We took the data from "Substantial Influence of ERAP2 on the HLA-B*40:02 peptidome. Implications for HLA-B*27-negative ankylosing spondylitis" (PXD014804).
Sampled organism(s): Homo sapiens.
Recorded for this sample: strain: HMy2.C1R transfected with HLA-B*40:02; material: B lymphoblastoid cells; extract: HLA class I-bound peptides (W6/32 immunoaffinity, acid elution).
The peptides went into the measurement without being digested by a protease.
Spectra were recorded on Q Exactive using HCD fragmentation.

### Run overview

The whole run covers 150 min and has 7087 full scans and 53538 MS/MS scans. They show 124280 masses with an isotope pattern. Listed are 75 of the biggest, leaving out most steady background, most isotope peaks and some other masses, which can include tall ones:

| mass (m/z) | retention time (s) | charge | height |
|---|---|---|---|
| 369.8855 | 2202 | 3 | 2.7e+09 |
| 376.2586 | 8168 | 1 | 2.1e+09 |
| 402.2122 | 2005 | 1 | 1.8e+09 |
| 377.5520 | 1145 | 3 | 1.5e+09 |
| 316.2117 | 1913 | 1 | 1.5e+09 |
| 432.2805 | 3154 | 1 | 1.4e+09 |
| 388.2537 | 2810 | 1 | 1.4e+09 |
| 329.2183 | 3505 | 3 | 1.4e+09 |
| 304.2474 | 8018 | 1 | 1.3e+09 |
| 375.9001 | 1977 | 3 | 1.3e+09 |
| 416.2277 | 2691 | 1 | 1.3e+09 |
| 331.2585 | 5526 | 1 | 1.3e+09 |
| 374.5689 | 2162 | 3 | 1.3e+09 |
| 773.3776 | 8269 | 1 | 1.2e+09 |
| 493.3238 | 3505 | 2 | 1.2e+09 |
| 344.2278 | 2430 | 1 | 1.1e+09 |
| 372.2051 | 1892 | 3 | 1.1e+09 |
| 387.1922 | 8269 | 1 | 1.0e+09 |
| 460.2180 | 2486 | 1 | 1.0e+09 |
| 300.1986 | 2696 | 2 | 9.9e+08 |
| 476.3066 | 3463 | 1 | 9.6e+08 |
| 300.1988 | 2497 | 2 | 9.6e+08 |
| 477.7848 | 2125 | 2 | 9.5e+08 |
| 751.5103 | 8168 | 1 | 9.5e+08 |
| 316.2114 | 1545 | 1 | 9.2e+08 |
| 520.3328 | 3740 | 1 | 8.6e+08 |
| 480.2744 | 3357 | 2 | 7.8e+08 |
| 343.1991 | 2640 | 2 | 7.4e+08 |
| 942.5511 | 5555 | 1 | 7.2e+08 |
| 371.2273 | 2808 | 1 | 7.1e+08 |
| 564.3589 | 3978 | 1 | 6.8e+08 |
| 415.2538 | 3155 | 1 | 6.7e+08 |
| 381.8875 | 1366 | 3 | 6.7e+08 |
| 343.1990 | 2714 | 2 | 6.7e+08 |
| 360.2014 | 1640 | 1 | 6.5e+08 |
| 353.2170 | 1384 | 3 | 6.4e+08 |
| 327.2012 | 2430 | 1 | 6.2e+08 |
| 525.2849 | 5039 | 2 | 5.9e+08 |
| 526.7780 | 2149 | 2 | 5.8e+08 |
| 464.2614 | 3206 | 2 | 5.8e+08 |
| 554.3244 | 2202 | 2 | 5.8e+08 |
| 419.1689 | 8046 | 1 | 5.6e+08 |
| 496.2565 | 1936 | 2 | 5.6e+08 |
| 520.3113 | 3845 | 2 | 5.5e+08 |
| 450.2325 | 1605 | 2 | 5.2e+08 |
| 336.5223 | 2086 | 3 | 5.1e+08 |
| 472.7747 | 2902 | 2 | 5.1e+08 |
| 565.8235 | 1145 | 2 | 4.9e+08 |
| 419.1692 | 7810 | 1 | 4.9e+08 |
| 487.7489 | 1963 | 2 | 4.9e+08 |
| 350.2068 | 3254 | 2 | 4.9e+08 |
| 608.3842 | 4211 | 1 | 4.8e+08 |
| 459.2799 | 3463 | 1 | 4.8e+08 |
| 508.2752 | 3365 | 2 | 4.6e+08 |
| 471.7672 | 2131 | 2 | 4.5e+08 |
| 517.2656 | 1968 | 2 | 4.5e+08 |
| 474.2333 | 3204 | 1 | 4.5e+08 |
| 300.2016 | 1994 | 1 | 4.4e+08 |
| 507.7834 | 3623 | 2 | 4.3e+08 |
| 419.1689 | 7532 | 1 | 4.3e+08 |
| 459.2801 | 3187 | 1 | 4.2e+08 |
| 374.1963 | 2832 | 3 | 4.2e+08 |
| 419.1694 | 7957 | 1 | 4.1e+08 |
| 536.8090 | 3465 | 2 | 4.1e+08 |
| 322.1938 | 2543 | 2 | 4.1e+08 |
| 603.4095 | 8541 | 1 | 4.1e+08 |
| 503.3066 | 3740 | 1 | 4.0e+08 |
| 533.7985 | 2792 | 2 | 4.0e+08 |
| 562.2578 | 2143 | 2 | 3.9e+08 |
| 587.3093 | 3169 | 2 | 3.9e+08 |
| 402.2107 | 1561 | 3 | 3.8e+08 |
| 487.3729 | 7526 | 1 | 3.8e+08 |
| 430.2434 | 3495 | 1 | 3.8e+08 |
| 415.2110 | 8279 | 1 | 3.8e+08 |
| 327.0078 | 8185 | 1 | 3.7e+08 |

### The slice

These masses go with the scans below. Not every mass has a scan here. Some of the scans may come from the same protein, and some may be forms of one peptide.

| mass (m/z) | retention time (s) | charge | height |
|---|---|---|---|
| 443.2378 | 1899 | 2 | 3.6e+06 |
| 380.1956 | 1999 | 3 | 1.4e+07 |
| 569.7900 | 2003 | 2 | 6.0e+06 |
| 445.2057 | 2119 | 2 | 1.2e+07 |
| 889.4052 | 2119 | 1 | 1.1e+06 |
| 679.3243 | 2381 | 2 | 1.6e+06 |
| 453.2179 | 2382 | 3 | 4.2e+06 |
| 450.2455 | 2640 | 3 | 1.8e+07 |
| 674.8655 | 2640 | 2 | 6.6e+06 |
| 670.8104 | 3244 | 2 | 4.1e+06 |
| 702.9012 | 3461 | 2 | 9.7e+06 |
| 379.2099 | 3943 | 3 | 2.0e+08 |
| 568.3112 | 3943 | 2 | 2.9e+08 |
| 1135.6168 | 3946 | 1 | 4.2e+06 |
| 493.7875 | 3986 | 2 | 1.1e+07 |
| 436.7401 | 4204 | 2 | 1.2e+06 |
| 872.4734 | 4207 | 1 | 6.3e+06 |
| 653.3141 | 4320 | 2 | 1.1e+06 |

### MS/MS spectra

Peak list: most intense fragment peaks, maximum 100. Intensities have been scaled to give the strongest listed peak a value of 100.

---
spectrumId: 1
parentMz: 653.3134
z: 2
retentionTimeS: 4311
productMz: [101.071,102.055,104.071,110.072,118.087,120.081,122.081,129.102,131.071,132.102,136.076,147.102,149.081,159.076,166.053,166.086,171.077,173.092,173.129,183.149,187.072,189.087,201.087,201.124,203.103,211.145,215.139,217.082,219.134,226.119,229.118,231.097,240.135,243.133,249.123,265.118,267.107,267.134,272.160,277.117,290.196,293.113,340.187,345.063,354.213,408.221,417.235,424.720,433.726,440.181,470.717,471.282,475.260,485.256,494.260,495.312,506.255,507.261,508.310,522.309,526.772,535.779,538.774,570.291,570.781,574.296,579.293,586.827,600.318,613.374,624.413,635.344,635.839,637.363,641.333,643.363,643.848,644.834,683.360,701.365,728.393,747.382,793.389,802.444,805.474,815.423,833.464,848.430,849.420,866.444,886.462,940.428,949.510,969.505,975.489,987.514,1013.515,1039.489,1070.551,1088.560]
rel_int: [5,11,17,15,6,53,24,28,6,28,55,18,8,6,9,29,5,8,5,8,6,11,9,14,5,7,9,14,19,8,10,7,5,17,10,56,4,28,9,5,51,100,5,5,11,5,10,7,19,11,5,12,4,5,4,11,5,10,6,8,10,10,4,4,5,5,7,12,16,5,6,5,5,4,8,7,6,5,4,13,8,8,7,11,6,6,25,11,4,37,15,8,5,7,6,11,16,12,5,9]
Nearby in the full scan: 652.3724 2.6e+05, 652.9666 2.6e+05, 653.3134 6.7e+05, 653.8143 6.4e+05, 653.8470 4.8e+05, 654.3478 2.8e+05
Proposed peptides:
1. YEFPQKM[Oxidation]VTF - 0.99
From: E3 ubiquitin-protein ligase UBR3 (UBR3, Q6ZT12)
Peaks accounted for:
| m/z | ion |
|---|---|
| 166.086 | y1 |
| 267.134 | y2 |
| 641.333 | y5 |
| 866.444 | y7 |
| 433.726 | y7++ |
| 1013.515 | y8 |
| 507.261 | y8++ |
| 293.113 | b2 |
| 440.181 | b3 |
| 793.389 | b6 |
| 940.428 | b7 |
| 470.717 | b7++ |
| 1039.489 | b8 |
| 249.123 | y2-H2O |
| 802.444 | y7-CH4SO |
| 848.430 | y7-H2O |
| 849.420 | y7-NH3 |
| 424.720 | y7-H2O++ |
| 949.510 | y8-CH4SO |
| 475.260 | y8-CH4SO++ |
| 975.489 | b8-CH4SO |
| 265.118 | a2 |
| 354.213 | PQK internal |
| 600.318 | PQKM[Oxidation]V internal |
| 701.365 | PQKM[Oxidation]VT internal |
| 101.071 | Imm-Q |
| 102.055 | Imm-E |
| 120.081 | Imm-F |
| 136.076 | Imm-Y |

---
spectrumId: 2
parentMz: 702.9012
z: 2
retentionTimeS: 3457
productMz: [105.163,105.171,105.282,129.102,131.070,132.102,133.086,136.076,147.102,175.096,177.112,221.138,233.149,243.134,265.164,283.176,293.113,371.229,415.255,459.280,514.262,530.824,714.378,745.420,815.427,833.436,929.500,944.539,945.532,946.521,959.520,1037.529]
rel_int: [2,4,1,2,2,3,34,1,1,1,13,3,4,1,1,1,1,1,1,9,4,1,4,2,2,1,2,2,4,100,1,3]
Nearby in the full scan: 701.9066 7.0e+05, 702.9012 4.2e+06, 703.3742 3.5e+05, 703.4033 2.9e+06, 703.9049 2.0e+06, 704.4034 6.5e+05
Proposed peptides: none found

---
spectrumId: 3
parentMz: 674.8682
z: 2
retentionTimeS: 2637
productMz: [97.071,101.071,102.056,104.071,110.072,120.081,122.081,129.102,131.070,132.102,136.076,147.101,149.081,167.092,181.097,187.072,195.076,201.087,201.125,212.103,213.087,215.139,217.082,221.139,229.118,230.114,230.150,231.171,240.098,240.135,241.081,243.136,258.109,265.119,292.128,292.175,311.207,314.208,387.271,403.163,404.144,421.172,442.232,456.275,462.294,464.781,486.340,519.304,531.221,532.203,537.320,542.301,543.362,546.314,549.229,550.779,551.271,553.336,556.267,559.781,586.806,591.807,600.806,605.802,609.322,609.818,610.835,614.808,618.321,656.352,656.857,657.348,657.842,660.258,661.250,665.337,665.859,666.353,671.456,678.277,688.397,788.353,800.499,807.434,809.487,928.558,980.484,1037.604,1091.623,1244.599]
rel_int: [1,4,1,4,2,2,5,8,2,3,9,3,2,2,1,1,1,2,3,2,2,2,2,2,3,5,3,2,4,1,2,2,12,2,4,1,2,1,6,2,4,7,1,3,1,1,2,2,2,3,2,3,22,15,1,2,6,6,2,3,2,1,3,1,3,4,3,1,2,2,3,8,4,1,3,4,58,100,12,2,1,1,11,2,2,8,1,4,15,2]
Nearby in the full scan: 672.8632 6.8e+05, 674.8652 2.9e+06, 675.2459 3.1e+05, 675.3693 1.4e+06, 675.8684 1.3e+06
Proposed peptides:
1. QEYQEKGVRVL - 0.99
From: Actin-related protein 2 (ACTR2, P61160)
Peaks accounted for:
| m/z | ion |
|---|---|
| 132.102 | y1 |
| 231.171 | y2 |
| 387.271 | y3 |
| 486.340 | y4 |
| 543.362 | y5 |
| 671.456 | y6 |
| 800.499 | y7 |
| 928.558 | y8 |
| 464.781 | y8++ |
| 1091.623 | y9 |
| 546.314 | y9++ |
| 610.835 | y10++ |
| 258.109 | b2 |
| 421.172 | b3 |
| 549.229 | b4 |
| 678.277 | b5 |
| 559.781 | b9++ |
| 609.322 | b10++ |
| 240.098 | b2-H2O |
| 241.081 | b2-NH3 |
| 403.163 | b3-H2O |
| 404.144 | b3-NH3 |
| 531.221 | b4-H2O |
| 532.203 | b4-NH3 |
| 660.258 | b5-H2O |
| 661.250 | b5-NH3 |
| 788.353 | b6-H2O |
| 550.779 | b9-H2O++ |
| 551.271 | b9-NH3++ |
| 600.806 | b10-NH3++ |
| 101.071 | a1 |
| 230.114 | a2 |
| 665.859 | prec-H2O++ |
| 666.353 | prec-NH3++ |
| 292.128 | YQ internal |
| 102.056 | Imm-E |
| 136.076 | Imm-Y |

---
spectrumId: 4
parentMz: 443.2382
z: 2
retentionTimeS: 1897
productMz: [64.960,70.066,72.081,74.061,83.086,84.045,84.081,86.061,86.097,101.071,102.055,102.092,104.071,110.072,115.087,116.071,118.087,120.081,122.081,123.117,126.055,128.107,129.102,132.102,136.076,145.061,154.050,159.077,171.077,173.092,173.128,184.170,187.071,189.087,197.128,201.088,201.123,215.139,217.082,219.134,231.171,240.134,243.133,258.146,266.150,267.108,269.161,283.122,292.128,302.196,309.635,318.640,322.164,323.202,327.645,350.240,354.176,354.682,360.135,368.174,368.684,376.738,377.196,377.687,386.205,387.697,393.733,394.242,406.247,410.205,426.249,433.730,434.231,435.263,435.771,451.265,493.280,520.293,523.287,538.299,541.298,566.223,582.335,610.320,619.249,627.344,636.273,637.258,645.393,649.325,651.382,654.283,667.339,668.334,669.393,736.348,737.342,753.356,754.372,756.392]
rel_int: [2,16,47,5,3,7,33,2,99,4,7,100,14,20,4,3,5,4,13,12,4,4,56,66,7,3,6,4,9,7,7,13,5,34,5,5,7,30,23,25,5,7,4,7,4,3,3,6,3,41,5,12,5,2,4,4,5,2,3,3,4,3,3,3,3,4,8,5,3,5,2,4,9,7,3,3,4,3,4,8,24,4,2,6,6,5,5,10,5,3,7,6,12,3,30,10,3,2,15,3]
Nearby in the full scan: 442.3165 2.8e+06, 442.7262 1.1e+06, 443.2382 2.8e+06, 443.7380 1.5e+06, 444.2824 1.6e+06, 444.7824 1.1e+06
Proposed peptides:
1. SEKPPAGSI - 0.99
From: Ribosomal RNA processing protein 1 homolog A (RRP1, P56182)
Peaks accounted for:
| m/z | ion |
|---|---|
| 132.102 | y1 |
| 219.134 | y2 |
| 541.298 | y6 |
| 669.393 | y7 |
| 217.082 | b2 |
| 610.320 | b6 |
| 667.339 | b7 |
| 754.372 | b8 |
| 377.687 | b8++ |
| 201.123 | y2-H2O |
| 258.146 | y3-H2O |
| 523.287 | y6-H2O |
| 651.382 | y7-H2O |
| 649.325 | b7-H2O |
| 737.342 | b8-NH3 |
| 368.684 | b8-H2O++ |
| 189.087 | a2 |
| 434.231 | prec-H2O++ |
| 266.150 | PPA internal |
| 394.242 | KPPA internal |
| 410.205 | PPAGS internal |
| 70.066 | Imm-P |
| 84.045 | Imm-E-H2O |
| 84.081 | Imm-K-NH3 |
| 86.097 | Imm-L/I |
| 102.055 | Imm-E |

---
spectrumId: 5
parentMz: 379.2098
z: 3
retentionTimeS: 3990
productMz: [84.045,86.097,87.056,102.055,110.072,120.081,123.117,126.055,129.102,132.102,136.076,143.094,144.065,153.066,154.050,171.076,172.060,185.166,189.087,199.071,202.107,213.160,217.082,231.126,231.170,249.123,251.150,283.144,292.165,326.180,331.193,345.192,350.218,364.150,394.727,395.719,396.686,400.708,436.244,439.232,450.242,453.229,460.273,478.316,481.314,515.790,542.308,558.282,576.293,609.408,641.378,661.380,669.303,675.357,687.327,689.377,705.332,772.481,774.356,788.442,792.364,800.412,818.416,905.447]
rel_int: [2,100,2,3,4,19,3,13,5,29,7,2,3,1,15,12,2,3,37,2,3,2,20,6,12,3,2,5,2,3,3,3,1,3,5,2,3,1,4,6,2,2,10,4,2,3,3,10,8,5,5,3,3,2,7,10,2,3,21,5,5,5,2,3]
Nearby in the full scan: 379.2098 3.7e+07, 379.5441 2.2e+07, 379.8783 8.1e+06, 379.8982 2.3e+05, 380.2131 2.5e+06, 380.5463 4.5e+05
Proposed peptides:
1. SEFYKHIVL - 0.99
From: Actin-related protein 2 (ACTR2, P61160)
Peaks accounted for:
| m/z | ion |
|---|---|
| 132.102 | y1 |
| 231.170 | y2 |
| 481.314 | y4 |
| 609.408 | y5 |
| 460.273 | y7++ |
| 217.082 | b2 |
| 364.150 | b3 |
| 792.364 | b6 |
| 396.686 | b6++ |
| 905.447 | b7 |
| 453.229 | b7++ |
| 213.160 | y2-H2O |
| 515.790 | y8-H2O++ |
| 199.071 | b2-H2O |
| 774.356 | b6-H2O |
| 189.087 | a2 |
| 251.150 | HI internal |
| 292.165 | YK internal |
| 350.218 | HIV internal |
| 439.232 | FYK internal |
| 478.316 | KHIV internal |
| 542.308 | YKHI internal |
| 576.293 | FYKH internal |
| 84.045 | Imm-E-H2O |
| 86.097 | Imm-L/I |
| 102.055 | Imm-E |
| 110.072 | Imm-H |
| 120.081 | Imm-F |
| 136.076 | Imm-Y |

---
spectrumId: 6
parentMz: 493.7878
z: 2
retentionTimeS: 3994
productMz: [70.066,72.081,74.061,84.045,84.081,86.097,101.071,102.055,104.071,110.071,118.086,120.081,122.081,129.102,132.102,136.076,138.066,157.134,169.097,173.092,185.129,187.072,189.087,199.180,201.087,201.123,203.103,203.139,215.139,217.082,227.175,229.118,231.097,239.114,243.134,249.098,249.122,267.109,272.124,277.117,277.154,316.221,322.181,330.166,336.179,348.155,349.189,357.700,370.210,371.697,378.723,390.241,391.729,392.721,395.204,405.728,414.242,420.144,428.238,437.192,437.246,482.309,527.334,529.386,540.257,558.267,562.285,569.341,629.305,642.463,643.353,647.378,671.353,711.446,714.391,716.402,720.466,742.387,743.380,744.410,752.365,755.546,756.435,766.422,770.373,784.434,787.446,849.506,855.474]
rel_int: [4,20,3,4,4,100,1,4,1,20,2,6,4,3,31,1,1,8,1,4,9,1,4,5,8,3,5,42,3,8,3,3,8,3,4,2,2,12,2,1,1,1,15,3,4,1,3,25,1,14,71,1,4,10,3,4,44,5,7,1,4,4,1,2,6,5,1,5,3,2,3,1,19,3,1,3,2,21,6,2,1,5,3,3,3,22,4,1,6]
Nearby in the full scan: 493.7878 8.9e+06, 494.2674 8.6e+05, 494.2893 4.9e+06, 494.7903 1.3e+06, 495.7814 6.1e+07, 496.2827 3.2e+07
Proposed peptides:
1. HEKYLIAL - 0.99
From: E3 ubiquitin-protein ligase UBR3 (UBR3, Q6ZT12)
Peaks accounted for:
| m/z | ion |
|---|---|
| 132.102 | y1 |
| 203.139 | y2 |
| 316.221 | y3 |
| 720.466 | y6 |
| 849.506 | y7 |
| 267.109 | b2 |
| 395.204 | b3 |
| 558.267 | b4 |
| 671.353 | b5 |
| 336.179 | b5++ |
| 784.434 | b6 |
| 392.721 | b6++ |
| 855.474 | b7 |
| 428.238 | b7++ |
| 185.129 | y2-H2O |
| 249.098 | b2-H2O |
| 540.257 | b4-H2O |
| 766.422 | b6-H2O |
| 239.114 | a2 |
| 643.353 | a5 |
| 756.435 | a6 |
| 199.180 | LI-CO internal |
| 227.175 | LI internal |
| 277.154 | YL internal |
| 390.241 | YLI internal |
| 84.045 | Imm-E-H2O |
| 84.081 | Imm-K-NH3 |
| 86.097 | Imm-L/I |
| 102.055 | Imm-E |
| 110.071 | Imm-H |
| 136.076 | Imm-Y |

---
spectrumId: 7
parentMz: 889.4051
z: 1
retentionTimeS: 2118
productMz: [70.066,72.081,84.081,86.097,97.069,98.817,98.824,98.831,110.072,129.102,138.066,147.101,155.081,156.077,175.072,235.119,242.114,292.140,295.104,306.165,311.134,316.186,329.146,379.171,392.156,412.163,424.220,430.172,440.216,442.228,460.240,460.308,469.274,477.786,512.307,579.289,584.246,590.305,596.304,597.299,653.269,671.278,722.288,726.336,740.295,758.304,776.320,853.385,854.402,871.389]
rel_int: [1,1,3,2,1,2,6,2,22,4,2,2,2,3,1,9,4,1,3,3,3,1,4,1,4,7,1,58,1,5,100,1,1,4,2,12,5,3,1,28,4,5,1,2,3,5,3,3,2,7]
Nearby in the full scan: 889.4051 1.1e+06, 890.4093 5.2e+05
Proposed peptides:
1. YEHPGSSL - 0.99
From: Transcription factor HIVEP2 (HIVEP2, P31629)
Peaks accounted for:
| m/z | ion |
|---|---|
| 306.165 | y3 |
| 460.240 | y5 |
| 597.299 | y6 |
| 726.336 | y7 |
| 430.172 | b3 |
| 584.246 | b5 |
| 671.278 | b6 |
| 758.304 | b7 |
| 442.228 | y5-H2O |
| 579.289 | y6-H2O |
| 653.269 | b6-H2O |
| 740.295 | b7-H2O |
| 871.389 | prec-H2O |
| 155.081 | PG internal |
| 175.072 | SS internal |
| 235.119 | HP internal |
| 242.114 | PGS internal |
| 292.140 | HPG internal |
| 329.146 | PGSS internal |
| 379.171 | HPGS internal |
| 70.066 | Imm-P |
| 86.097 | Imm-L/I |
| 110.072 | Imm-H |

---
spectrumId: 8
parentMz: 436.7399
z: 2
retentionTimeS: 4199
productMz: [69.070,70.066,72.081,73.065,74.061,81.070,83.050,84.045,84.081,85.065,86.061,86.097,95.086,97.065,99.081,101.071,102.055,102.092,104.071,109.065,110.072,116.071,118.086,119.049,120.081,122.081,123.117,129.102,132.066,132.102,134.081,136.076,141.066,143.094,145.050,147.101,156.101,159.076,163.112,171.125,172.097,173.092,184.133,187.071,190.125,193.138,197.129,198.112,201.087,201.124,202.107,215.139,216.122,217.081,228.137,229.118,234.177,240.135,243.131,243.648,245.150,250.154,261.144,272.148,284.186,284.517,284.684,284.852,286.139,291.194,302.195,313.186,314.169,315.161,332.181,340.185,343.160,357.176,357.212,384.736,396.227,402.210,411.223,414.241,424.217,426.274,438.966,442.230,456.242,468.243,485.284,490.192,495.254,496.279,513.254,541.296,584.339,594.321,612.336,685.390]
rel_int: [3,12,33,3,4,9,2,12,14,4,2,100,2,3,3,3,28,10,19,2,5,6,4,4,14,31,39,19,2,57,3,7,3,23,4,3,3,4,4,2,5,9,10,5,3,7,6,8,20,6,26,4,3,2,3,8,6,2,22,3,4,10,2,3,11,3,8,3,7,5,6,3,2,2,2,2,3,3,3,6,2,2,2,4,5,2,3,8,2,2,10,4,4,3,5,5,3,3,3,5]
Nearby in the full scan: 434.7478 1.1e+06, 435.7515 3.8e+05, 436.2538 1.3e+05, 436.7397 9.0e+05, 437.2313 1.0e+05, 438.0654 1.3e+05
Proposed peptides:
1. VEGVGVAEL - 0.99
From: Actin-related protein 2 (ACTR2, P61160)
Peaks accounted for:
| m/z | ion |
|---|---|
| 132.102 | y1 |
| 261.144 | y2 |
| 332.181 | y3 |
| 229.118 | b2 |
| 286.139 | b3 |
| 442.230 | b5 |
| 541.296 | b6 |
| 612.336 | b7 |
| 243.131 | y2-H2O |
| 314.169 | y3-H2O |
| 424.217 | b5-H2O |
| 594.321 | b7-H2O |
| 201.124 | a2 |
| 584.339 | a7 |
| 313.186 | GVGV internal |
| 343.160 | EGVG internal |
| 357.176 | GVAE internal |
| 72.081 | Imm-V |
| 84.045 | Imm-E-H2O |
| 86.097 | Imm-L/I |
| 102.055 | Imm-E |

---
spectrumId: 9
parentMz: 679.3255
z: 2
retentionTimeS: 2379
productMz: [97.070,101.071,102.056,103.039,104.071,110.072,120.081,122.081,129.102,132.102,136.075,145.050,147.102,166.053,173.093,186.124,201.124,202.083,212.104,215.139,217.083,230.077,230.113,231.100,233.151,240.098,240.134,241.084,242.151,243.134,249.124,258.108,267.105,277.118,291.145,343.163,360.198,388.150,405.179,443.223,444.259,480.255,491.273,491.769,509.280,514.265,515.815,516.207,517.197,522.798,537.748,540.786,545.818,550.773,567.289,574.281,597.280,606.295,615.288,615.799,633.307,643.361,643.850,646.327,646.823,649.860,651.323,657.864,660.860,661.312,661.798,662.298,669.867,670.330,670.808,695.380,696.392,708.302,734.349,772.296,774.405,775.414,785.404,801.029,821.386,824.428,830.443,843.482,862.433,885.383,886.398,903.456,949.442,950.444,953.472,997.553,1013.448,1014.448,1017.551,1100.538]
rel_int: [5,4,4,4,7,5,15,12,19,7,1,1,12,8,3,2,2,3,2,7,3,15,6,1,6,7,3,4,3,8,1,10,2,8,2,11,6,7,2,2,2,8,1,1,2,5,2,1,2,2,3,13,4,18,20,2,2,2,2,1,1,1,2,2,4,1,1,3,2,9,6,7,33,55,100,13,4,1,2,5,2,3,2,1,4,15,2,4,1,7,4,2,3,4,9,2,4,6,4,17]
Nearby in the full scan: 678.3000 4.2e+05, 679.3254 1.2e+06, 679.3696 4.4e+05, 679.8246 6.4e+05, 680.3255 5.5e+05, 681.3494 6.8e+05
Proposed peptides:
1. QEFEEKSGRTF - 0.99
From: RNA polymerase II subunit A C-terminal domain phosphatase SSU72 (SSU72, Q9NP77)
Peaks accounted for:
| m/z | ion |
|---|---|
| 480.255 | y4 |
| 567.289 | y5 |
| 695.380 | y6 |
| 824.428 | y7 |
| 953.472 | y8 |
| 1100.538 | y9 |
| 550.773 | y9++ |
| 615.288 | y10++ |
| 258.108 | b2 |
| 405.179 | b3 |
| 249.124 | y2-H2O |
| 606.295 | y10-H2O++ |
| 240.098 | b2-H2O |
| 241.084 | b2-NH3 |
| 388.150 | b3-NH3 |
| 516.207 | b4-H2O |
| 517.197 | b4-NH3 |
| 537.748 | b9-NH3++ |
| 101.071 | a1 |
| 230.113 | a2 |
| 670.808 | prec-NH3++ |
| 277.118 | EF internal |
| 102.056 | Imm-E |
| 120.081 | Imm-F |

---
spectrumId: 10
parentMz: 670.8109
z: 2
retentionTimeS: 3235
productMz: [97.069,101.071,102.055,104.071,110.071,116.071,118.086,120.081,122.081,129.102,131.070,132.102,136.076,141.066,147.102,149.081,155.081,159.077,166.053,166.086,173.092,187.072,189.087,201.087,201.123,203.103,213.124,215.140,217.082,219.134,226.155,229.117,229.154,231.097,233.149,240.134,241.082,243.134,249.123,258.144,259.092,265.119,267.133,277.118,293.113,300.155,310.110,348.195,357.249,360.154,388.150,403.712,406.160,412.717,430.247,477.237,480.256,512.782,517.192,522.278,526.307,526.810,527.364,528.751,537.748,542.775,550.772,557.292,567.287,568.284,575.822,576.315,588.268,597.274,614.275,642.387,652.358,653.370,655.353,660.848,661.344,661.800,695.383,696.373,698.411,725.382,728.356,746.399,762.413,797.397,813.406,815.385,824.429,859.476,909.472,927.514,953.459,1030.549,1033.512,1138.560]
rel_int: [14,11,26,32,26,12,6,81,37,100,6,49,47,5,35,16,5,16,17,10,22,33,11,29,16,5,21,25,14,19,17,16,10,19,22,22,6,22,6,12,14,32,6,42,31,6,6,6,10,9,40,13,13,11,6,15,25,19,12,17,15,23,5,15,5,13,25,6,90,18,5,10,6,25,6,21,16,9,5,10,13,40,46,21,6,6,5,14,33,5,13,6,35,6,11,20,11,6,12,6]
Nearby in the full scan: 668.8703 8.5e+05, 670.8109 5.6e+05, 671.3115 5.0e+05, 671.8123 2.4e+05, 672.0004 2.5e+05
Relative to scan 9, this peptide measures about 17.03 Da lighter. Shared peaks include scan 9's y4, y5, y6, y7, y8 and y9++. Moved by the same mass: that scan's b2 to 241.082, b3 to 388.150.
Proposed peptides:
1. [Gln->pyro-Glu]-QEFEEKSGRTF - 0.99
From: RNA polymerase II subunit A C-terminal domain phosphatase SSU72 (SSU72, Q9NP77)
Peaks accounted for:
| m/z | ion |
|---|---|
| 166.086 | y1 |
| 267.133 | y2 |
| 480.256 | y4 |
| 567.287 | y5 |
| 695.383 | y6 |
| 348.195 | y6++ |
| 824.429 | y7 |
| 412.717 | y7++ |
| 953.459 | y8 |
| 477.237 | y8++ |
| 550.772 | y9++ |
| 241.082 | b2 |
| 388.150 | b3 |
| 517.192 | b4 |
| 537.748 | b9++ |
| 588.268 | b10++ |
| 249.123 | y2-H2O |
| 403.712 | y7-H2O++ |
| 360.154 | a3 |
| 661.800 | prec-H2O++ |
| 406.160 | EFE internal |
| 101.071 | Imm-Q |
| 102.055 | Imm-E |
| 120.081 | Imm-F |

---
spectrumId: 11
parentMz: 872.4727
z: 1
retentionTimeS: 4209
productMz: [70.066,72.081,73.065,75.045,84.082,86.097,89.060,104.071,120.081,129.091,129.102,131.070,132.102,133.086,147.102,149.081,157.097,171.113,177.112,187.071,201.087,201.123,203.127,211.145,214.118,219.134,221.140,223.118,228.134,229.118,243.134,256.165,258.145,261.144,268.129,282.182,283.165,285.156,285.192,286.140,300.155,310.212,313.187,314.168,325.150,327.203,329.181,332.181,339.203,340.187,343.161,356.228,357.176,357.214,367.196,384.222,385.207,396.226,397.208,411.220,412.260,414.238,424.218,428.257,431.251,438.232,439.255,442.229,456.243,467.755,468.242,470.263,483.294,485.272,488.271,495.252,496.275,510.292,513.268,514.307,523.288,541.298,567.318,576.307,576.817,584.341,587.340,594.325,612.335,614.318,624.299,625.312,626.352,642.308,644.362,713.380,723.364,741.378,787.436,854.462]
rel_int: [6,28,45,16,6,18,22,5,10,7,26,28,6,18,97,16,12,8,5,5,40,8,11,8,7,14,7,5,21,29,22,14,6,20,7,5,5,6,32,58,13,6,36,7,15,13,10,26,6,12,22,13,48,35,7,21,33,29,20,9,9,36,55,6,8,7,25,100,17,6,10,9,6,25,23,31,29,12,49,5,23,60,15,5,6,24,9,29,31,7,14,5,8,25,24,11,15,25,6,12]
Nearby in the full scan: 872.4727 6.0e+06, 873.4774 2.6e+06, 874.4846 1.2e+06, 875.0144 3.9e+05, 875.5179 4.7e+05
The same neutral mass as scan 8, in a different charge state and at about the same time. The peaks in common include that scan's b2, b3, b5, b6, b7, y1, y2 and y3.
Proposed peptides:
1. VEGVGVAEL - 0.99
From: Actin-related protein 2 (ACTR2, P61160)
Peaks accounted for:
| m/z | ion |
|---|---|
| 132.102 | y1 |
| 261.144 | y2 |
| 332.181 | y3 |
| 431.251 | y4 |
| 488.271 | y5 |
| 587.340 | y6 |
| 644.362 | y7 |
| 229.118 | b2 |
| 286.140 | b3 |
| 385.207 | b4 |
| 442.229 | b5 |
| 541.298 | b6 |
| 612.335 | b7 |
| 741.378 | b8 |
| 243.134 | y2-H2O |
| 470.263 | y5-H2O |
| 626.352 | y7-H2O |
| 367.196 | b4-H2O |
| 424.218 | b5-H2O |
| 523.288 | b6-H2O |
| 594.325 | b7-H2O |
| 723.364 | b8-H2O |
| 201.123 | a2 |
| 258.145 | a3 |
| 357.214 | a4 |
| 584.341 | a7 |
| 713.380 | a8 |
| 854.462 | prec-H2O |
| 214.118 | GVG internal |
| 228.134 | GVA internal |
| 256.165 | VGV internal |
| 300.155 | VAE internal |
| 313.187 | GVGV internal |
| 327.203 | VGVA internal |
| 343.161 | EGVG internal |
| 357.176 | GVAE internal |
| 72.081 | Imm-V |
| 86.097 | Imm-L/I |

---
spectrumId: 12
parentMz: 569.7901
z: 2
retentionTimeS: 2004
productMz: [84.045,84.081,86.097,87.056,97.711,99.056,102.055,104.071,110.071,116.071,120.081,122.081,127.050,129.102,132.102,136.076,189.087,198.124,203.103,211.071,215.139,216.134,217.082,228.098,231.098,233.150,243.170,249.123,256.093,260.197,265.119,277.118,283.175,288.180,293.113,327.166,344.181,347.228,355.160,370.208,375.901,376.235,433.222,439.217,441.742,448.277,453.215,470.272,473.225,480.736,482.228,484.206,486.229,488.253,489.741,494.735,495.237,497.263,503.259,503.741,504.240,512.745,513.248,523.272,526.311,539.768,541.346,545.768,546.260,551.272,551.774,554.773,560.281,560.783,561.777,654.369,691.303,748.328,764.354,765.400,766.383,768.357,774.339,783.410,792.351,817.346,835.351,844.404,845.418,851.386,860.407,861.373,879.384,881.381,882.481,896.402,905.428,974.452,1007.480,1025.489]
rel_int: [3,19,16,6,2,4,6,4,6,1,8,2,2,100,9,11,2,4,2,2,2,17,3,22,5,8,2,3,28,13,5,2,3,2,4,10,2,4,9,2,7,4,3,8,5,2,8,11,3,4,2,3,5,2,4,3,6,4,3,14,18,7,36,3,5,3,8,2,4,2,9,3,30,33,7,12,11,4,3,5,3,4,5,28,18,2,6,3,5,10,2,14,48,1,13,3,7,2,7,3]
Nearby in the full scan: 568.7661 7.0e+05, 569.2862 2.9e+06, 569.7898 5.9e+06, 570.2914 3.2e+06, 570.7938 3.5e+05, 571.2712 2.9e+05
Proposed peptides:
1. FEREETSKL - 0.99
From: Transcription factor HIVEP2 (HIVEP2, P31629)
Peaks accounted for:
| m/z | ion |
|---|---|
| 132.102 | y1 |
| 260.197 | y2 |
| 347.228 | y3 |
| 448.277 | y4 |
| 277.118 | b2 |
| 433.222 | b3 |
| 691.303 | b5 |
| 792.351 | b6 |
| 879.384 | b7 |
| 1007.480 | b8 |
| 504.240 | b8++ |
| 243.170 | y2-NH3 |
| 774.339 | b6-H2O |
| 861.373 | b7-H2O |
| 495.237 | b8-H2O++ |
| 249.123 | a2 |
| 764.354 | a6 |
| 851.386 | a7 |
| 560.783 | prec-H2O++ |
| 84.045 | Imm-E-H2O |
| 84.081 | Imm-K-NH3 |
| 86.097 | Imm-L/I |
| 102.055 | Imm-E |
| 120.081 | Imm-F |

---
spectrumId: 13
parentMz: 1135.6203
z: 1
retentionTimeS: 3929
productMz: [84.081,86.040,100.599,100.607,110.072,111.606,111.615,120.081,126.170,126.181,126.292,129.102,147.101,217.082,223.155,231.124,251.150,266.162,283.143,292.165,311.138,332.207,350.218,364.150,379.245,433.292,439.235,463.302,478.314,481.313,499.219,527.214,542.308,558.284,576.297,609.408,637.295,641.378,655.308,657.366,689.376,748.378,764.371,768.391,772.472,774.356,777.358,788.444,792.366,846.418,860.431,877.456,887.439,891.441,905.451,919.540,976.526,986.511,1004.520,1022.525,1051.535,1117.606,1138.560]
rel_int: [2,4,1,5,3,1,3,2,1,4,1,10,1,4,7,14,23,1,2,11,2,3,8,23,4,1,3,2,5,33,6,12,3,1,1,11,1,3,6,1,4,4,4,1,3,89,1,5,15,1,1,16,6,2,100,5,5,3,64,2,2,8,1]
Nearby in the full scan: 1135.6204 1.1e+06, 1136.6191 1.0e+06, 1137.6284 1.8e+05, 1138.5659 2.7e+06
The same neutral mass as scan 5, in a different charge state. Recurring here: scan 5's b2, b3, b6, b7, y4 and y5.
Proposed peptides:
1. SEFYKHIVL - 0.99
From: Actin-related protein 2 (ACTR2, P61160)
Peaks accounted for:
| m/z | ion |
|---|---|
| 481.313 | y4 |
| 609.408 | y5 |
| 772.472 | y6 |
| 919.540 | y7 |
| 217.082 | b2 |
| 364.150 | b3 |
| 527.214 | b4 |
| 655.308 | b5 |
| 792.366 | b6 |
| 905.451 | b7 |
| 1004.520 | b8 |
| 463.302 | y4-H2O |
| 637.295 | b5-H2O |
| 774.356 | b6-H2O |
| 887.439 | b7-H2O |
| 986.511 | b8-H2O |
| 499.219 | a4 |
| 764.371 | a6 |
| 877.456 | a7 |
| 976.526 | a8 |
| 1117.606 | prec-H2O |
| 223.155 | HI-CO internal |
| 251.150 | HI internal |
| 266.162 | KH internal |
| 283.143 | FY-CO internal |
| 292.165 | YK internal |
| 311.138 | FY internal |
| 350.218 | HIV internal |
| 379.245 | KHI internal |
| 439.235 | FYK internal |
| 478.314 | KHIV internal |
| 542.308 | YKHI internal |
| 576.297 | FYKH internal |
| 84.081 | Imm-K-NH3 |
| 110.072 | Imm-H |
| 120.081 | Imm-F |

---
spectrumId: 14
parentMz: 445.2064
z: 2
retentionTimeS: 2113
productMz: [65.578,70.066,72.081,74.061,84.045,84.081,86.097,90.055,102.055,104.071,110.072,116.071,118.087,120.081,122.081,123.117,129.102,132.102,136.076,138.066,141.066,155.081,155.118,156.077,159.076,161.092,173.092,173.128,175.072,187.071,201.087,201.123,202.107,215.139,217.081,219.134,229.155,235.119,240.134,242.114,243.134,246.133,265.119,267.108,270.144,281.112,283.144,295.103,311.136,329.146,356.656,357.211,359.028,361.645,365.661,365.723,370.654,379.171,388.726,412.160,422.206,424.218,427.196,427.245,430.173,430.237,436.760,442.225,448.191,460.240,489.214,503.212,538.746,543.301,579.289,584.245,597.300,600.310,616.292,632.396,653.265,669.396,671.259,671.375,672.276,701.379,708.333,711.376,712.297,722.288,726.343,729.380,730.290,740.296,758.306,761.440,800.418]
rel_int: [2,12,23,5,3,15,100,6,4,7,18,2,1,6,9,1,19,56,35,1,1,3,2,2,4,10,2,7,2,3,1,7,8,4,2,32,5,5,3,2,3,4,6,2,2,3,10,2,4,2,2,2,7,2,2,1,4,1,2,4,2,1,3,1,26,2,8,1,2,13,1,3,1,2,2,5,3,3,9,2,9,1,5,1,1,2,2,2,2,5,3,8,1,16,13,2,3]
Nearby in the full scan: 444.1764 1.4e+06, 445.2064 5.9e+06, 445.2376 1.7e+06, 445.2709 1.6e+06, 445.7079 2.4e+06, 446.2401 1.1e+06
Same neutral mass as scan 7, in a different charge state and at about the same time. Recurring here: that scan's b3, b5, b7, y5, y6 and y7.
Proposed peptides:
1. YEHPGSSL - 0.99
From: Transcription factor HIVEP2 (HIVEP2, P31629)
Peaks accounted for:
| m/z | ion |
|---|---|
| 132.102 | y1 |
| 219.134 | y2 |
| 460.240 | y5 |
| 597.300 | y6 |
| 726.343 | y7 |
| 430.173 | b3 |
| 584.245 | b5 |
| 758.306 | b7 |
| 201.123 | y2-H2O |
| 442.225 | y5-H2O |
| 579.289 | y6-H2O |
| 708.333 | y7-H2O |
| 412.160 | b3-H2O |
| 653.265 | b6-H2O |
| 740.296 | b7-H2O |
| 370.654 | b7-H2O++ |
| 265.119 | a2 |
| 155.081 | PG internal |
| 175.072 | SS internal |
| 235.119 | HP internal |
| 242.114 | PGS internal |
| 267.108 | EH internal |
| 329.146 | PGSS internal |
| 379.171 | HPGS internal |
| 70.066 | Imm-P |
| 84.045 | Imm-E-H2O |
| 86.097 | Imm-L/I |
| 102.055 | Imm-E |
| 110.072 | Imm-H |
| 136.076 | Imm-Y |

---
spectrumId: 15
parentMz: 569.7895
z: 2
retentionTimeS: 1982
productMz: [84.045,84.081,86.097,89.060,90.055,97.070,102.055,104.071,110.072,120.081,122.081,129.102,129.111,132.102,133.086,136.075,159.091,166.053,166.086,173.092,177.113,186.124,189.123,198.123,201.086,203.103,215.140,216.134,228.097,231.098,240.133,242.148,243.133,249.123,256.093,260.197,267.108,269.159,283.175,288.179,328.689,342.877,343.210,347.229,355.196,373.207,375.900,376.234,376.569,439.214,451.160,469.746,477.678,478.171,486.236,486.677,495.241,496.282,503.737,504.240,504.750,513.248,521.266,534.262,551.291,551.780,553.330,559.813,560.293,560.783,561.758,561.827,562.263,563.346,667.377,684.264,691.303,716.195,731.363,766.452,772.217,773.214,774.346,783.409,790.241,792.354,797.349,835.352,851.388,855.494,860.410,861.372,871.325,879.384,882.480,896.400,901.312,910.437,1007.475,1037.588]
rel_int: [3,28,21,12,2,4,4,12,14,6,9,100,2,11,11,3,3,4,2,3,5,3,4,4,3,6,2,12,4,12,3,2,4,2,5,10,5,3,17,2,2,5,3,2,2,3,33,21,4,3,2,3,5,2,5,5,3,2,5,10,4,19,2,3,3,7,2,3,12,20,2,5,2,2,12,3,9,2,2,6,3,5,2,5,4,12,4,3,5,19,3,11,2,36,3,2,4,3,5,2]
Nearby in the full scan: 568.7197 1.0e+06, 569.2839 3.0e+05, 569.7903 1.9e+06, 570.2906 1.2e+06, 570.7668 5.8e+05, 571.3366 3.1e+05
The same precursor as scan 12 and at about the same time. The peaks in common include that scan's b5, b6, b7, b8, b8++, y1, y2 and y3.
Proposed peptides:
1. FEREETSKL - 0.98
From: Transcription factor HIVEP2 (HIVEP2, P31629)
Peaks accounted for:
| m/z | ion |
|---|---|
| 132.102 | y1 |
| 260.197 | y2 |
| 347.229 | y3 |
| 562.263 | b4 |
| 691.303 | b5 |
| 792.354 | b6 |
| 879.384 | b7 |
| 1007.475 | b8 |
| 504.240 | b8++ |
| 560.293 | y5-NH3 |
| 774.346 | b6-H2O |
| 861.372 | b7-H2O |
| 495.241 | b8-H2O++ |
| 249.123 | a2 |
| 851.388 | a7 |
| 560.783 | prec-H2O++ |
| 84.045 | Imm-E-H2O |
| 84.081 | Imm-K-NH3 |
| 86.097 | Imm-L/I |
| 102.055 | Imm-E |
| 120.081 | Imm-F |

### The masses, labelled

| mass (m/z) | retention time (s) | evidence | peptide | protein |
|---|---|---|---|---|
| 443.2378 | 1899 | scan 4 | SEKPPAGSI | RRP1 |
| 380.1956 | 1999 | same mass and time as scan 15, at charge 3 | FEREETSKL | HIVEP2 |
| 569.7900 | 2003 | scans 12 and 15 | FEREETSKL | HIVEP2 |
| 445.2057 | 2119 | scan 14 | YEHPGSSL | HIVEP2 |
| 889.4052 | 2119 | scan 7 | YEHPGSSL | HIVEP2 |
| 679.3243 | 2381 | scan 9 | QEFEEKSGRTF | SSU72 |
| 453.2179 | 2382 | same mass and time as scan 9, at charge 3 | QEFEEKSGRTF | SSU72 |
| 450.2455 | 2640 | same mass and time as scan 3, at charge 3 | QEYQEKGVRVL | ACTR2 |
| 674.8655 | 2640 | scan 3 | QEYQEKGVRVL | ACTR2 |
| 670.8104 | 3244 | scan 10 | [Gln->pyro-Glu]-QEFEEKSGRTF | SSU72 |
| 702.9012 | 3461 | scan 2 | no label | - |
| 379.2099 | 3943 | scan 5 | SEFYKHIVL | ACTR2 |
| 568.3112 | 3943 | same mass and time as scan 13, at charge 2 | SEFYKHIVL | ACTR2 |
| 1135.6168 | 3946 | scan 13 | SEFYKHIVL | ACTR2 |
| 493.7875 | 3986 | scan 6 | HEKYLIAL | UBR3 |
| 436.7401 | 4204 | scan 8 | VEGVGVAEL | ACTR2 |
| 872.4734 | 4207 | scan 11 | VEGVGVAEL | ACTR2 |
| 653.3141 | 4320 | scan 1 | YEFPQKM[Oxidation]VTF | UBR3 |

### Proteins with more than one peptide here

- Scans 1 and 6: 2 peptides of E3 ubiquitin-protein ligase UBR3 (UBR3, Q6ZT12). These scans cover residues 293-300 and 392-401 of its 1888 residues.
- Scans 3, 5, 8, 11 and 13: 3 peptides of Actin-related protein 2 (ACTR2, P61160). These scans cover residues 273-281, 295-303 and 376-386 of its 394 residues.
- Scans 7, 12, 14 and 15: 2 peptides of Transcription factor HIVEP2 (HIVEP2, P31629). These scans cover residues 983-991 and 2194-2201 of its 2446 residues.